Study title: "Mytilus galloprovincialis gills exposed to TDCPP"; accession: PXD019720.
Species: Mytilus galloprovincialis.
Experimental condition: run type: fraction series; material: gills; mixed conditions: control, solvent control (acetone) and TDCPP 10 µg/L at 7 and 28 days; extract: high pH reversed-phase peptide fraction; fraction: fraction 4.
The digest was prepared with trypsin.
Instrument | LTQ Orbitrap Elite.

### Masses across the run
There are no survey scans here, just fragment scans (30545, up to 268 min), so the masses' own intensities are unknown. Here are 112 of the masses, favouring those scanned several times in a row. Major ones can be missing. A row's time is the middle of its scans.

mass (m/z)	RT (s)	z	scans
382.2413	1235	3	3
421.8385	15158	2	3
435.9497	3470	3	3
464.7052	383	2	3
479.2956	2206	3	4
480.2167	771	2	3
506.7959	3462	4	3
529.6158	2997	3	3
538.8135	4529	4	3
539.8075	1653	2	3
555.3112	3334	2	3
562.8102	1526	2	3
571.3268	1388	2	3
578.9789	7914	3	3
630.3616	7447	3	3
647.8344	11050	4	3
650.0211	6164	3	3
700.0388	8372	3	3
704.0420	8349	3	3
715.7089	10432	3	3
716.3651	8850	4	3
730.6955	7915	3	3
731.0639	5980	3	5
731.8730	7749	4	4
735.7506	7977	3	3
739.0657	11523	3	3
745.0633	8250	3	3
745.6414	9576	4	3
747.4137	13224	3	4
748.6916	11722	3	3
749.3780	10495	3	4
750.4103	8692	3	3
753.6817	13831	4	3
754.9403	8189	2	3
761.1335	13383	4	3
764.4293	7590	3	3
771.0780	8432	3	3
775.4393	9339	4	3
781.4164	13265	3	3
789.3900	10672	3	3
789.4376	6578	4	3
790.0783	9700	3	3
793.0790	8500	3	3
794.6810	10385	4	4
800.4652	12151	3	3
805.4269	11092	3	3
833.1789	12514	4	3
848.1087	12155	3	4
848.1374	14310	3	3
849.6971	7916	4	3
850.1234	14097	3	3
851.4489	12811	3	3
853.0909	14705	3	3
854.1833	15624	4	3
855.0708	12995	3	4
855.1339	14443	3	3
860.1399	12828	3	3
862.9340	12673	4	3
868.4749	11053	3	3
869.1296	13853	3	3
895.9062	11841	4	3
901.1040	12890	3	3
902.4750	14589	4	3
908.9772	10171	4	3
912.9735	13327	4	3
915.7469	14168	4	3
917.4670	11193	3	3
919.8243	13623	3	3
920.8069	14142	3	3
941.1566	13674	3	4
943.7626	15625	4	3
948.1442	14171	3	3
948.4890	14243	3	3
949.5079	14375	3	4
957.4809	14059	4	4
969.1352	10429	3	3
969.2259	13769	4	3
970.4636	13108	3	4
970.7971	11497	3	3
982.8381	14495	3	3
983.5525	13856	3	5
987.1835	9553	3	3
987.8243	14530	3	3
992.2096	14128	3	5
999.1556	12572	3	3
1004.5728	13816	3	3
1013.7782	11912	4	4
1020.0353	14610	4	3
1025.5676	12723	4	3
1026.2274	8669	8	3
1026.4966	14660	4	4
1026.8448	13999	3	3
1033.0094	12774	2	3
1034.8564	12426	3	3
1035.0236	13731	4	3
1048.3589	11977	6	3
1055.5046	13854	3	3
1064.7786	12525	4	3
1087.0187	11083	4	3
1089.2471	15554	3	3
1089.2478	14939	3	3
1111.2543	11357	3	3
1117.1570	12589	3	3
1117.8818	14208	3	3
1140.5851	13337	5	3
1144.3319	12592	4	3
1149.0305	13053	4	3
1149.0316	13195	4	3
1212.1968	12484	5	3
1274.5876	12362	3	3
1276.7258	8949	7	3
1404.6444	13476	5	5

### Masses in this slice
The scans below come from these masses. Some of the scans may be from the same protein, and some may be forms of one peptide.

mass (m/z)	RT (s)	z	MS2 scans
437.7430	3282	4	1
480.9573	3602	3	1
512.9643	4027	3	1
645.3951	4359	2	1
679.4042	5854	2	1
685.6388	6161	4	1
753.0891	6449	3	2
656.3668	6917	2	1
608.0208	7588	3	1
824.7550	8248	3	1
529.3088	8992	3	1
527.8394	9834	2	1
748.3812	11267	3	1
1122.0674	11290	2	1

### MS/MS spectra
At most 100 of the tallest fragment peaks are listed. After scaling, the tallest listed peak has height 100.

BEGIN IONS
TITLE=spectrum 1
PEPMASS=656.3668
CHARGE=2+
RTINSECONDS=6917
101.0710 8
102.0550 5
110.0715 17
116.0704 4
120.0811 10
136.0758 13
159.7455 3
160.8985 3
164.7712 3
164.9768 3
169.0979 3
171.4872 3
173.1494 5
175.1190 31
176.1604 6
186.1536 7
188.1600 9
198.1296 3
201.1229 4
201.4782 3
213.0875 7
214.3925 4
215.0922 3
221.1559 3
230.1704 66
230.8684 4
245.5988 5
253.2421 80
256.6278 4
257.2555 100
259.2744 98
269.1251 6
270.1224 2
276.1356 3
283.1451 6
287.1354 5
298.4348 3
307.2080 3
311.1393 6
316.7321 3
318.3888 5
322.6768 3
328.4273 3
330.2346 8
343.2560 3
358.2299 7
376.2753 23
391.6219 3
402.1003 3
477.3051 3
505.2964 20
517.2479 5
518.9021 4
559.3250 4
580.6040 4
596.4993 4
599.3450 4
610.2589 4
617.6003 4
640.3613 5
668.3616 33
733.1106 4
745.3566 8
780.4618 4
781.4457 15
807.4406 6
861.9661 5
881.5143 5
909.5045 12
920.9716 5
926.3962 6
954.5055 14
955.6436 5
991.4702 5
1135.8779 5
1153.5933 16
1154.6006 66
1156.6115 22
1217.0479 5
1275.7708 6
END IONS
Assignments:
m/z 101.0710: immonium Q
m/z 102.0550: immonium E
m/z 120.0811: immonium F
m/z 136.0758: immonium Y
m/z 175.1190: y1
m/z 230.1704: intact tag
m/z 287.1354: y2-17
m/z 330.2346: a1
m/z 358.2299: b1
m/z 477.3051: a2
m/z 505.2964: b2
m/z 640.3613: a3
m/z 668.3616: b3
m/z 781.4457: b4
m/z 807.4406: y6
m/z 881.5143: a5
m/z 909.5045: b5
m/z 954.5055: y7
Candidate: [+229.1629]-QFYIQVER (95%)

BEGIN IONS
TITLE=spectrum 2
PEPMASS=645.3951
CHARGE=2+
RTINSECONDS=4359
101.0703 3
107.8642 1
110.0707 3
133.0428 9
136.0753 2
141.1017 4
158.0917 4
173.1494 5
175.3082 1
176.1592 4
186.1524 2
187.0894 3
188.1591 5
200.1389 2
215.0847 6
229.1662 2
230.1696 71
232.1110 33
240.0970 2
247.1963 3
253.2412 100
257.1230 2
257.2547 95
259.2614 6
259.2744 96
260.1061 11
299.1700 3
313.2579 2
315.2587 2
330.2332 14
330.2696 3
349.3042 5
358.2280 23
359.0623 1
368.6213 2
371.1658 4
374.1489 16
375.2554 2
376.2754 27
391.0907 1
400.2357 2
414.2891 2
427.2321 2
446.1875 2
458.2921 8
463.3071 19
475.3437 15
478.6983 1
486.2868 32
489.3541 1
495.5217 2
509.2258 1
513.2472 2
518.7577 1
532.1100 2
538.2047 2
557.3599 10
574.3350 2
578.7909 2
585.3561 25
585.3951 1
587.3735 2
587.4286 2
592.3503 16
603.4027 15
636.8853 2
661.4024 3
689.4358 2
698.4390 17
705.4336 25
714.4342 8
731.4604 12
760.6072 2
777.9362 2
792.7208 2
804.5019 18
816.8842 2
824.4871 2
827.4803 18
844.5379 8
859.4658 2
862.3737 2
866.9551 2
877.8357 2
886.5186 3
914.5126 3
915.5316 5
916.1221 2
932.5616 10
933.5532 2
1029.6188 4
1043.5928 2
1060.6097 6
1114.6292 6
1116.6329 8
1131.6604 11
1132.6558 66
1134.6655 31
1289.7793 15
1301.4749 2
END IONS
Assignments:
m/z 101.0703: immonium Q
m/z 230.1696: intact tag
m/z 330.2332: a1
m/z 358.2280: b1
m/z 376.2754: y1
m/z 458.2921: a2
m/z 463.3071: y2
m/z 486.2868: b2
m/z 557.3599: a3
m/z 574.3350: y3-18
m/z 585.3561: b3
m/z 592.3503: y3
m/z 636.8853: prec-17^2+
m/z 698.4390: b4
m/z 705.4336: y4
m/z 804.5019: y5
m/z 827.4803: b5
m/z 886.5186: a6
m/z 914.5126: b6
m/z 915.5316: y6-17
m/z 932.5616: y6
m/z 1289.7793: prec
Candidate: [+229.1629]-QQVLESK[+229.1629] (99%)

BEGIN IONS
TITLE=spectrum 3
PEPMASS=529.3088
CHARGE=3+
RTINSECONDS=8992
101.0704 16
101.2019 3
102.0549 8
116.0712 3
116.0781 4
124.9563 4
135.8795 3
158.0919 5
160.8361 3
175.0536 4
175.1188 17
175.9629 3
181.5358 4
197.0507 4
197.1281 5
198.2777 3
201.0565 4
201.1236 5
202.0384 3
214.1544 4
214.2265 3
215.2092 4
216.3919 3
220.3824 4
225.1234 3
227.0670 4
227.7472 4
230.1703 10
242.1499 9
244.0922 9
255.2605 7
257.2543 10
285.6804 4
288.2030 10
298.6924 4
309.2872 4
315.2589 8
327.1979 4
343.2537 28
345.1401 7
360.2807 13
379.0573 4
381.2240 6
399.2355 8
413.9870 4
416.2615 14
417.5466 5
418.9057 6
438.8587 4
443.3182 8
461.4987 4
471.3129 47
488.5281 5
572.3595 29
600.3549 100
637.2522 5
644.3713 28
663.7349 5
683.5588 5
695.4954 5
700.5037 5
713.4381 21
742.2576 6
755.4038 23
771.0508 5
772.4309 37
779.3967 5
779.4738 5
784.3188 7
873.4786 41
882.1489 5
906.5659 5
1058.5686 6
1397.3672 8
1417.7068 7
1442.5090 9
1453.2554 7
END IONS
Assignments:
m/z 101.0704: immonium Q
m/z 102.0549: immonium E
m/z 158.0919: y1-17
m/z 175.1188: y1
m/z 214.1544: internal IQ-28
m/z 230.1703: intact tag
m/z 242.1499: internal IQ
m/z 244.0922: internal QD
m/z 288.2030: y2
m/z 315.2589: a1
m/z 343.2537: b1
m/z 345.1401: internal TQD
m/z 399.2355: y3-17
m/z 416.2615: y3
m/z 443.3182: a2
m/z 471.3129: b2
m/z 572.3595: a3
m/z 600.3549: b3
m/z 644.3713: y5
m/z 713.4381: b4
m/z 755.4038: y6-17
m/z 772.4309: y6
m/z 873.4786: y7
Candidate: [+229.1629]-IQELTQDIQIR (99%)

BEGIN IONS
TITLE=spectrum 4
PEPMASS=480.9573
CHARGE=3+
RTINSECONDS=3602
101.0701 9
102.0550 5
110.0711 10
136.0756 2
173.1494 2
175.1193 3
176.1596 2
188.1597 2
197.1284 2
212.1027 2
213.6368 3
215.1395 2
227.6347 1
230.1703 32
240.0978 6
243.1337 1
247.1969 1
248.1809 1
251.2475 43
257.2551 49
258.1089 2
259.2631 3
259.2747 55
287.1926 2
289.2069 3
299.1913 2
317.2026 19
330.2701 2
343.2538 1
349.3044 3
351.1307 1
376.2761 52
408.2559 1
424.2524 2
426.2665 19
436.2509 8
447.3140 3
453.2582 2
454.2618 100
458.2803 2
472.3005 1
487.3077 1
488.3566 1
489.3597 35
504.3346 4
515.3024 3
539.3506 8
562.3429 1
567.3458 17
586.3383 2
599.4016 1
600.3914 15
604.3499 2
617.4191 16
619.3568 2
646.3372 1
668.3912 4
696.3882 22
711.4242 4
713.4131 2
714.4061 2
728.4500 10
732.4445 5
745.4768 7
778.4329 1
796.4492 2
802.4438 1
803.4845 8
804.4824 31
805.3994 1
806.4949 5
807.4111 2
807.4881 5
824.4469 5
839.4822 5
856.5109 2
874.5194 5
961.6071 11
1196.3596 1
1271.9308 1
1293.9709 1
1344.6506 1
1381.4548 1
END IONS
Assignments:
m/z 101.0701: immonium Q
m/z 102.0550: immonium E
m/z 110.0711: immonium H
m/z 215.1395: internal LE-28
m/z 227.6347: b2^2+
m/z 230.1703: intact tag
m/z 240.0978: internal EQ-18
m/z 243.1337: internal LE
m/z 258.1089: internal EQ
m/z 289.2069: a1
m/z 317.2026: b1
m/z 376.2761: y1
m/z 426.2665: a2
m/z 436.2509: b2-18
m/z 454.2618: b2
m/z 489.3597: y2
m/z 539.3506: a3
m/z 567.3458: b3
m/z 600.3914: y3-17
m/z 617.4191: y3
m/z 668.3912: a4
m/z 696.3882: b4
m/z 728.4500: y4-17
m/z 745.4768: y4
m/z 796.4492: a5
m/z 824.4469: b5
m/z 856.5109: y5-18
m/z 874.5194: y5
Candidate: [+229.1629]-SHLEQQLK[+229.1629] (99%)

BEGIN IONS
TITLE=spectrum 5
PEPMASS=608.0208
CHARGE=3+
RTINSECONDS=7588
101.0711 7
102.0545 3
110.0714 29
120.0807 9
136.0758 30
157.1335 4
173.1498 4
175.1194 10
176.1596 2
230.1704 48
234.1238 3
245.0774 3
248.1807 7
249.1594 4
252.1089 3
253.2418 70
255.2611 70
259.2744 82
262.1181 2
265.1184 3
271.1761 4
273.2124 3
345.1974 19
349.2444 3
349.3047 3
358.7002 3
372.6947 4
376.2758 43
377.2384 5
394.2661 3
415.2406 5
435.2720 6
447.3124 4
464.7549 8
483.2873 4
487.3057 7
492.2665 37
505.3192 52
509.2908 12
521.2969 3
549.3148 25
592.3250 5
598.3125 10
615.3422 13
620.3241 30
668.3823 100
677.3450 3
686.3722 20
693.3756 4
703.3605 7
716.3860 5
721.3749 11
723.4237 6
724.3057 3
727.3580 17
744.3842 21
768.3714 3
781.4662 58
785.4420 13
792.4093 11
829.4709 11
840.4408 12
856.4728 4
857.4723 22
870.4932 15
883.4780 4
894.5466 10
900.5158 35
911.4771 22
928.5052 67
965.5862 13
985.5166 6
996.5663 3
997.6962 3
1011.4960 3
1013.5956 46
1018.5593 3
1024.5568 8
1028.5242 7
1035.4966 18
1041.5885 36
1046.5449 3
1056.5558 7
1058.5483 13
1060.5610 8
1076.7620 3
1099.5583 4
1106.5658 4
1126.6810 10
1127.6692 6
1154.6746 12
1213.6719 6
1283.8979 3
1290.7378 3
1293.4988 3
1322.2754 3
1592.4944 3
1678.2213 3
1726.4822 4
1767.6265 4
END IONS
Assignments:
m/z 102.0545: immonium E
m/z 136.0758: immonium Y
m/z 230.1704: intact tag
m/z 372.6947: b4^2+
m/z 376.2758: y1
m/z 464.7549: b6^2+
m/z 483.2873: b2-17
m/z 487.3057: y2-18
m/z 505.3192: y2
m/z 521.2969: b7^2+
m/z 598.3125: b3-17
m/z 615.3422: b3
m/z 668.3823: y3
m/z 716.3860: a4
m/z 727.3580: b4-17
m/z 744.3842: b4
m/z 781.4662: y4
m/z 829.4709: a5
m/z 840.4408: b5-17
m/z 857.4723: b5
m/z 894.5466: y5
m/z 900.5158: a6
m/z 911.4771: b6-17
m/z 928.5052: b6
m/z 965.5862: y6
m/z 1013.5956: a7
m/z 1024.5568: b7-17
m/z 1041.5885: b7
m/z 1126.6810: a8
m/z 1154.6746: b8
Candidate: [+229.1629]-RNDELALLYEK[+229.1629] (99%)
Probably co-isolated: [+229.1629]-FDQTAQDVHNFIR, charge 3, m/z 607.31; its peaks: y1 175.1194, y3 435.2720, b2 492.2665, y4 549.3148, b3 620.3241, y5 686.3722, b4 721.3749, y6 785.4420, b5 792.4093, y8 1028.5242, b7 1035.4966, y9 1099.5583

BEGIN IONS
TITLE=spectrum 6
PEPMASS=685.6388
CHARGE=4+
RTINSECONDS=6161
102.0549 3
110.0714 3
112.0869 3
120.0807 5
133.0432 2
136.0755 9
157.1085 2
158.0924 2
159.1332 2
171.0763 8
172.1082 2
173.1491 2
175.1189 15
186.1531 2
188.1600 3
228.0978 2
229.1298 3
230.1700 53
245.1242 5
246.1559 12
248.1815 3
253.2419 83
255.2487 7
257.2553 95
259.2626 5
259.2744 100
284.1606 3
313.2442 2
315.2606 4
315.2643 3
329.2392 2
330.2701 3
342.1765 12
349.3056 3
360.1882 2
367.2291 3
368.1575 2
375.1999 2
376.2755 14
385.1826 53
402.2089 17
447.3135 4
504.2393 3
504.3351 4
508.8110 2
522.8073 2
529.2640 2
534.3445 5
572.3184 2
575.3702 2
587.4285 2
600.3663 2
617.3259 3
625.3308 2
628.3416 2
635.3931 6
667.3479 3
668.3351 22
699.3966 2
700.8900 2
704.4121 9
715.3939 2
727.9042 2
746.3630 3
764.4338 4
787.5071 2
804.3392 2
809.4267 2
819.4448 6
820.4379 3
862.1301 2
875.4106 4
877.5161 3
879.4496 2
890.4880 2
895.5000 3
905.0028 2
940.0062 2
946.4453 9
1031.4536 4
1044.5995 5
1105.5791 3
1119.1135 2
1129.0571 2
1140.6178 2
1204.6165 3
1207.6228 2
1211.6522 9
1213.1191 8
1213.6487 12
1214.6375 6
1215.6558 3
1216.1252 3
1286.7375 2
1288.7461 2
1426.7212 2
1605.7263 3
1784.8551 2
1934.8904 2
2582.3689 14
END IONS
Assignments:
m/z 102.0549: immonium E
m/z 136.0755: immonium Y
m/z 230.1700: intact tag
m/z 376.2755: y1
m/z 504.3351: y2
m/z 522.8073: b5^2+
m/z 575.3702: y3
m/z 587.4285: b1
m/z 700.8900: b8^2+
m/z 704.4121: y4
m/z 787.5071: b3
m/z 819.4448: y5
m/z 1044.5995: b5
m/z 1286.7375: b7
Candidate: [+229.1629]-K[+229.1629]AEQEIENYK[+229.1629]DEAQK[+229.1629] (90%)
Probably co-isolated: [+229.1629]-HFNNC[+57.0215]EFLETSAK[+229.1629], charge 3, m/z 685.68; its peaks: y2 447.3135, y3 534.3445, b3 628.3416, y4 635.3931, y5 764.4338, y6 877.5161, b6 1031.4536

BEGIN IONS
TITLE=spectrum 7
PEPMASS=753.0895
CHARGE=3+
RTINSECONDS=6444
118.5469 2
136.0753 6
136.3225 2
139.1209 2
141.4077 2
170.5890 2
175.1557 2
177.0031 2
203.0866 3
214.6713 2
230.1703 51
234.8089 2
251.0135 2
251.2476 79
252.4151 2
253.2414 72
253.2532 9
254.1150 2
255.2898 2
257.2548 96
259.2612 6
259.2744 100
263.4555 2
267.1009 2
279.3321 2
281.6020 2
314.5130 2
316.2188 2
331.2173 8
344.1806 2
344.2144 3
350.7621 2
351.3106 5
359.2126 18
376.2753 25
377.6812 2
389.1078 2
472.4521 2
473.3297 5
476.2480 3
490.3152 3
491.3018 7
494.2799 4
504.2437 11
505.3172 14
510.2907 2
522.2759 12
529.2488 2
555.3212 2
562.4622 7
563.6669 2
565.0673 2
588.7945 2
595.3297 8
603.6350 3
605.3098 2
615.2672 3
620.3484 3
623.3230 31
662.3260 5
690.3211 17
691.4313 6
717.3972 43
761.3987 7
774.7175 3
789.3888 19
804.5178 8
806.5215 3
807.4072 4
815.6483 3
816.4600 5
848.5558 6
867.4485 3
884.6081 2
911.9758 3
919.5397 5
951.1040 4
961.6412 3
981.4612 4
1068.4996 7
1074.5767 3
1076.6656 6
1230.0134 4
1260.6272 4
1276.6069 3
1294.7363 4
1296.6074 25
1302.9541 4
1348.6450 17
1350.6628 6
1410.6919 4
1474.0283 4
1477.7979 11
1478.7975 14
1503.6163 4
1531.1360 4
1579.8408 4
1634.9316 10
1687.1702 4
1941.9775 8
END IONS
Assignments:
m/z 136.0753: immonium Y
m/z 230.1703: intact tag
m/z 331.2173: a1
m/z 359.2126: b1
m/z 376.2753: y1
m/z 491.3018: y2
m/z 494.2799: a2
m/z 522.2759: b2
m/z 595.3297: a3
m/z 605.3098: b3-18
m/z 623.3230: b3
m/z 789.3888: b5-18
m/z 807.4072: b5
m/z 848.5558: y3
m/z 961.6412: y4
m/z 981.4612: b7
m/z 1068.4996: b8
m/z 1076.6656: y5
m/z 1296.6074: b10
m/z 1634.9316: y11
Candidate: [+229.1629]-EYTPSSSSIDIK[+229.1629]DK[+229.1629] (99%)

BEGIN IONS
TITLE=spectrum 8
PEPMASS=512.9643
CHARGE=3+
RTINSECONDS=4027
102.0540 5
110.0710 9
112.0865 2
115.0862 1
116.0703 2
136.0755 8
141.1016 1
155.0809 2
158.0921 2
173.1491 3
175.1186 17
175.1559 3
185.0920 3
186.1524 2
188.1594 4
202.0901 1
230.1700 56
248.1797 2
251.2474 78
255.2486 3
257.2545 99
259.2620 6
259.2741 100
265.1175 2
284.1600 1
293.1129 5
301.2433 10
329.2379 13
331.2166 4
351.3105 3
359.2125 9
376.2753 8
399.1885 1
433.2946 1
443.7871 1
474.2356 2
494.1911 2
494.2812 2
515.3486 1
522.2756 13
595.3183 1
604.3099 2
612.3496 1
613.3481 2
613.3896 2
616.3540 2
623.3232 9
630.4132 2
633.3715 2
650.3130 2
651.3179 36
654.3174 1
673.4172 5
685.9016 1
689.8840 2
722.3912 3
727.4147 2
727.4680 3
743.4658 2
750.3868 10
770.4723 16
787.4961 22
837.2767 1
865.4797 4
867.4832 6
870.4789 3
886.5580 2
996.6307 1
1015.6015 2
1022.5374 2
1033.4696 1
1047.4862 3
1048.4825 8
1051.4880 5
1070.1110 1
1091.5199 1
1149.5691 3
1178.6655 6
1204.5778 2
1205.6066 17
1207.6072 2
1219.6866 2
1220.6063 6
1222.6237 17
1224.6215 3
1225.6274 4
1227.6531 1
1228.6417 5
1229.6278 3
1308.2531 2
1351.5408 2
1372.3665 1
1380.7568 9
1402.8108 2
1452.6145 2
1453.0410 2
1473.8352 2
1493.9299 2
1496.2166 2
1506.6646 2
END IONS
Assignments:
m/z 102.0540: immonium E
m/z 112.0865: immonium R-17
m/z 136.0755: immonium Y
m/z 158.0921: y1-17
m/z 175.1186: y1
m/z 230.1700: intact tag
m/z 331.2166: a1
m/z 359.2125: b1
m/z 443.7871: y6^2+
m/z 494.2812: a2
m/z 515.3486: y2-17
m/z 522.2756: b2
m/z 613.3896: internal PGTK[+229.1629]
m/z 623.3232: a3
m/z 651.3179: b3
m/z 673.4172: y4-17
m/z 722.3912: a4
m/z 750.3868: b4
m/z 770.4723: y5-17
m/z 787.4961: y5
m/z 886.5580: y6
m/z 1015.6015: y7
m/z 1178.6655: y8
Candidate: [+229.1629]-EYEVPGTK[+229.1629]R (99%)

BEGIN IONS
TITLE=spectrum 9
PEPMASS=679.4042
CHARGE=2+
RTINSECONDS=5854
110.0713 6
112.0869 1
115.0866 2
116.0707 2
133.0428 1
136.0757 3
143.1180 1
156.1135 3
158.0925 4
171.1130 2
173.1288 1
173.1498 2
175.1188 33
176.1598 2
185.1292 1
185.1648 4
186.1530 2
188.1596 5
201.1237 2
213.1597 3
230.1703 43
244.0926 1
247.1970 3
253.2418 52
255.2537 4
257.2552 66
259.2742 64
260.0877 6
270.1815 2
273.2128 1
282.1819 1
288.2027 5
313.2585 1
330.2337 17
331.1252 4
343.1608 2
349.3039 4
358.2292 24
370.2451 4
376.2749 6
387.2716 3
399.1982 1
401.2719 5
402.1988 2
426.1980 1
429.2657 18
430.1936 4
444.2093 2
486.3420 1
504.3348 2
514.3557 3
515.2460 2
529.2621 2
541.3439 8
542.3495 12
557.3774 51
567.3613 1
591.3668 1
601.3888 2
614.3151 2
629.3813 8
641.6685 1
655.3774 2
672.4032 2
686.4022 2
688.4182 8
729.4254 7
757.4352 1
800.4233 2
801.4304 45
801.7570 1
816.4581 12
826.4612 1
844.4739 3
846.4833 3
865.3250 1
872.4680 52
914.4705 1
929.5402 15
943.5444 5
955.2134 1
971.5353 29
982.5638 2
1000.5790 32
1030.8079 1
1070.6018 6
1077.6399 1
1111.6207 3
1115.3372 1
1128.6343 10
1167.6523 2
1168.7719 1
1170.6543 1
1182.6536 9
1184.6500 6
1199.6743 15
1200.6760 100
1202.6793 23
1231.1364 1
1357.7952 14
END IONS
Assignments:
m/z 112.0869: immonium R-17
m/z 143.1180: internal AV-28
m/z 158.0925: y1-17
m/z 171.1130: internal AV
m/z 173.1288: internal LS-28
m/z 175.1188: y1
m/z 185.1292: internal AL
m/z 185.1648: internal VI-28
m/z 201.1237: internal LS
m/z 213.1597: internal VI
m/z 230.1703: intact tag
m/z 244.0926: internal GDA
m/z 260.0877: internal SGD
m/z 270.1815: internal AVV
m/z 288.2027: y2
m/z 330.2337: a1
m/z 331.1252: internal SGDA
m/z 343.1608: internal GDAV
m/z 358.2292: b1
m/z 370.2451: y3-17
m/z 387.2716: y3
m/z 401.2719: a2
m/z 429.2657: b2
m/z 486.3420: y4
m/z 514.3557: a3
m/z 542.3495: b3
m/z 557.3774: y5
m/z 601.3888: a4
m/z 629.3813: b4
m/z 655.3774: y6-17
m/z 672.4032: y6
m/z 686.4022: b5
m/z 729.4254: y7
m/z 801.4304: b6
m/z 816.4581: y8
m/z 844.4739: a7
m/z 872.4680: b7
m/z 929.5402: y9
m/z 943.5444: a8
m/z 971.5353: b8
m/z 982.5638: y10-18
m/z 1000.5790: y10
m/z 1070.6018: b9
m/z 1357.7952: prec
Candidate: [+229.1629]-QALSGDAVVIR (99%)

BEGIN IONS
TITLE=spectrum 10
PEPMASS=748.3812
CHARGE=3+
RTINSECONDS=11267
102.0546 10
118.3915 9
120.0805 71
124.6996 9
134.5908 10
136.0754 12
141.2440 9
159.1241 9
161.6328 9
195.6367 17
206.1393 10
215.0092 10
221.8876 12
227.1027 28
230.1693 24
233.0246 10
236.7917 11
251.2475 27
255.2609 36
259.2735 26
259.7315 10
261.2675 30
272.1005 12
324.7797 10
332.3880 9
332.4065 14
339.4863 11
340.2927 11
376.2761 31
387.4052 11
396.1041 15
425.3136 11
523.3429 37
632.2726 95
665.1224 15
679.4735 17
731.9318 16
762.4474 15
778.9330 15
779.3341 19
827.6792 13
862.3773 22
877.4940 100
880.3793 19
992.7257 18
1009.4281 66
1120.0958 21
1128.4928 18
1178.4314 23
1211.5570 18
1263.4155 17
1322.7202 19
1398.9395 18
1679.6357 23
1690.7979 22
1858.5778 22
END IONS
Assignments:
m/z 102.0546: immonium E
m/z 120.0805: immonium F
m/z 230.1693: intact tag
m/z 376.2761: y1
m/z 523.3429: y2
m/z 632.2726: b4
m/z 762.4474: y4-18
m/z 779.3341: b5
m/z 862.3773: b6-18
m/z 877.4940: y5
m/z 880.3793: b6
m/z 1009.4281: b7
Candidate: [+229.1629]-DDGDFTEFPLPEQFK[+229.1629] (99%)

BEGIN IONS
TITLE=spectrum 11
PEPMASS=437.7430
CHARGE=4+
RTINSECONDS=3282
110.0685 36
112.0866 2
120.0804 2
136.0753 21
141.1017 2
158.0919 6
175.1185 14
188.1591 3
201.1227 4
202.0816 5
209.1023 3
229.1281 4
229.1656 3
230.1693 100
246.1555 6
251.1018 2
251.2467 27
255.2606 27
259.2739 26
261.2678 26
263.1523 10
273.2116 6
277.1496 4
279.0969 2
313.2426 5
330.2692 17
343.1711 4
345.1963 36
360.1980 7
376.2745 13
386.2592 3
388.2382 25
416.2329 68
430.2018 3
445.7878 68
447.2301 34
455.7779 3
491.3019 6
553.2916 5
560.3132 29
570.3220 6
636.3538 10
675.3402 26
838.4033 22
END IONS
Assignments:
m/z 112.0866: immonium R-17
m/z 136.0753: immonium Y
m/z 158.0919: y1-17
m/z 175.1185: y1
m/z 201.1227: internal LS
m/z 202.0816: internal SN
m/z 209.1023: internal AH
m/z 229.1281: y2-17
m/z 230.1693: intact tag
m/z 246.1555: y2
m/z 251.1018: internal YD-28
m/z 277.1496: b3^2+
m/z 279.0969: internal YD
m/z 343.1711: y3-17
m/z 345.1963: b1
m/z 360.1980: y3
m/z 388.2382: a2
m/z 416.2329: b2
m/z 430.2018: y4-17
m/z 447.2301: y4
m/z 455.7779: b4^2+
m/z 553.2916: b3
m/z 560.3132: y5
m/z 636.3538: internal K[+229.1629]YD
m/z 675.3402: y6
m/z 838.4033: y7
Candidate: [+229.1629]-DAHK[+229.1629]YDLSNAR (99%)

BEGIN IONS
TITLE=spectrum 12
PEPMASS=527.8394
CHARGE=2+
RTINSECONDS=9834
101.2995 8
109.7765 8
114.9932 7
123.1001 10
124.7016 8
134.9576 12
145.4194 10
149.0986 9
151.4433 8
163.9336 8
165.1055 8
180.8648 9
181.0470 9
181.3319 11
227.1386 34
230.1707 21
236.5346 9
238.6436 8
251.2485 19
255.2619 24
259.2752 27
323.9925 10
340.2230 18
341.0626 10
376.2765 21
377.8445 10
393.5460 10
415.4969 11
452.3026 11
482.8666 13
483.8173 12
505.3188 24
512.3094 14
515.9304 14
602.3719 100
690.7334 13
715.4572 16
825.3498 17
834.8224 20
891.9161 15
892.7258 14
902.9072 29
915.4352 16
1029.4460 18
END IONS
Assignments:
m/z 227.1386: b2
m/z 230.1707: intact tag
m/z 340.2230: b3
m/z 376.2765: y1
m/z 505.3188: y2
m/z 602.3719: y3
m/z 715.4572: y4
Candidate: [+42.0106]-ALILPEK[+229.1629] (98%)

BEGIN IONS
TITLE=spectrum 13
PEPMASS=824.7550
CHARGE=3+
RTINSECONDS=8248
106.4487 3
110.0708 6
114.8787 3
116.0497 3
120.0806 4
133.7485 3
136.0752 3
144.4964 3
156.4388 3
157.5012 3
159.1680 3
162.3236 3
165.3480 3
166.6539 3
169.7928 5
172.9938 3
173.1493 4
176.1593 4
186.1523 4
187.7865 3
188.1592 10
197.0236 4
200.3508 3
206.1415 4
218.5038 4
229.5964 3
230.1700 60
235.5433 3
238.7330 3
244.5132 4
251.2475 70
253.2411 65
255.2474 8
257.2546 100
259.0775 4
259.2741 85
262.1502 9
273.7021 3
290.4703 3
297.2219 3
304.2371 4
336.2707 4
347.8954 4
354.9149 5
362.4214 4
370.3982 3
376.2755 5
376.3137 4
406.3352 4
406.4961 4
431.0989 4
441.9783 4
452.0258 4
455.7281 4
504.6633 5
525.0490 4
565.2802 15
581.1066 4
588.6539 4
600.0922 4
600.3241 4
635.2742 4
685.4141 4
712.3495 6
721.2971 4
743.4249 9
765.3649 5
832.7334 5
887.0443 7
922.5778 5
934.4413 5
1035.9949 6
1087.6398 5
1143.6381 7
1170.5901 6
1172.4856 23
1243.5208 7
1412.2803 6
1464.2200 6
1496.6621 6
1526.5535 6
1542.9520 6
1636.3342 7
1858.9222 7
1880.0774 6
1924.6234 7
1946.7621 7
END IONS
Assignments:
m/z 120.0806: immonium F
m/z 136.0752: immonium Y
m/z 230.1700: intact tag
m/z 376.2755: y1
m/z 565.2802: b3
m/z 712.3495: b4
m/z 743.4249: y4
m/z 1172.4856: b8
m/z 1243.5208: b9
Candidate: [+229.1629]-YGDFTEDDAK[+229.1629]EFGYK[+229.1629] (65%)

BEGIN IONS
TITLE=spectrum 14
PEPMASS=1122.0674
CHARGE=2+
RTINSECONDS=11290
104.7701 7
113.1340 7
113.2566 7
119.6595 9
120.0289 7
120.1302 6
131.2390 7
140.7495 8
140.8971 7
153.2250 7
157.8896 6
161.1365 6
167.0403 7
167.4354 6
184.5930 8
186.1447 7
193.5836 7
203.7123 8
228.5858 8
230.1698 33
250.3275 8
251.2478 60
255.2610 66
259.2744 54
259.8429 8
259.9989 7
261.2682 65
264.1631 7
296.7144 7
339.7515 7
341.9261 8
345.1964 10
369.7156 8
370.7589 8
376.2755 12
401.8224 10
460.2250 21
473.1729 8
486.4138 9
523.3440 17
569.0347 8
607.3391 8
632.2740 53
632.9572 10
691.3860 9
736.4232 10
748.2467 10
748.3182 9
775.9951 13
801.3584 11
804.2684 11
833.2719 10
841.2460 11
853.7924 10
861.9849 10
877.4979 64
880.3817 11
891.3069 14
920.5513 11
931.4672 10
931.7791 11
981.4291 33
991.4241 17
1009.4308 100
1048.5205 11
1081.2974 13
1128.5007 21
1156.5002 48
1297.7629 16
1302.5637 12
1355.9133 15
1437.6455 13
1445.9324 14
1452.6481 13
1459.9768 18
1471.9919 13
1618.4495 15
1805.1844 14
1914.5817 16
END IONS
The same neutral mass as scan 10, at another charge and at about the same time. The peaks in common include scan 10's b4, b6, b7, y1, y2 and y5.
Assignments:
m/z 230.1698: intact tag
m/z 345.1964: b1
m/z 376.2755: y1
m/z 460.2250: b2
m/z 523.3440: y2
m/z 632.2740: b4
m/z 877.4979: y5
m/z 880.3817: b6
m/z 991.4241: b7-18
m/z 1009.4308: b7
m/z 1128.5007: a8
m/z 1156.5002: b8
Candidate: [+229.1629]-DDGDFTEFPLPEQFK[+229.1629] (99%)

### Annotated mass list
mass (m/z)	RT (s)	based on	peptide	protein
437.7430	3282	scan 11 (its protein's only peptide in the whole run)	[+229.1629]-DAHK[+229.1629]YDLSNAR	Uncharacterized protein (A0A8B6EFY2) (rests on one peptide)
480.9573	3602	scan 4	[+229.1629]-SHLEQQLK[+229.1629]	Cilia- and flagella-associated protein 58 central coiled coil domain-containing protein (A0A8B6DNA9)
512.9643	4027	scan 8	[+229.1629]-EYEVPGTK[+229.1629]R	Staphylococcal nuclease domain-containing protein 1 (A0A8B6CGD1)
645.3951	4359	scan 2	[+229.1629]-QQVLESK[+229.1629]	Cilia- and flagella-associated protein 58 central coiled coil domain-containing protein (A0A8B6DNA9)
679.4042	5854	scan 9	[+229.1629]-QALSGDAVVIR	Staphylococcal nuclease domain-containing protein 1 (A0A8B6CGD1)
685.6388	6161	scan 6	[+229.1629]-K[+229.1629]AEQEIENYK[+229.1629]DEAQK[+229.1629]	Cilia- and flagella-associated protein 58 central coiled coil domain-containing protein (A0A8B6DNA9)
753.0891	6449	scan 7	[+229.1629]-EYTPSSSSIDIK[+229.1629]DK[+229.1629]	Staphylococcal nuclease domain-containing protein 1 (A0A8B6CGD1)
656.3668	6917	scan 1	[+229.1629]-QFYIQVER	RNA helicase (A0A8B6F7Z1)
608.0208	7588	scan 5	[+229.1629]-RNDELALLYEK[+229.1629]	Cilia- and flagella-associated protein 58 central coiled coil domain-containing protein (A0A8B6DNA9)
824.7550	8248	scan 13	[+229.1629]-YGDFTEDDAK[+229.1629]EFGYK[+229.1629] (uncertain)	Staphylococcal nuclease domain-containing protein 1 (A0A8B6CGD1), if the peptide is right
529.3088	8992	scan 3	[+229.1629]-IQELTQDIQIR	Cilia- and flagella-associated protein 58 central coiled coil domain-containing protein (A0A8B6DNA9)
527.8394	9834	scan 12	[+42.0106]-ALILPEK[+229.1629]	Small ribosomal subunit protein uS13 (A0A8B6G0N3)
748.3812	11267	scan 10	[+229.1629]-DDGDFTEFPLPEQFK[+229.1629]	Adenylyl cyclase-associated protein (A0A8B6D2D4)
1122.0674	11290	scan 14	[+229.1629]-DDGDFTEFPLPEQFK[+229.1629]	Adenylyl cyclase-associated protein (A0A8B6D2D4)

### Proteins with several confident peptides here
- Scans 2, 3, 4, 5 and 6: 5 peptides of Cilia- and flagella-associated protein 58 central coiled coil domain-containing protein (MGAL_10B051439, A0A8B6DNA9). These scans cover residues 198-208, 255-262, 417-431, 567-573 and 621-631 of its 876 residues.
- Scans 7, 8 and 9: 3 peptides of Staphylococcal nuclease domain-containing protein 1 (MGAL_10B092222A, A0A8B6CGD1). These scans cover residues 77-87, 151-159 and 380-393 of its 955 residues. Scan 13 may belong here too.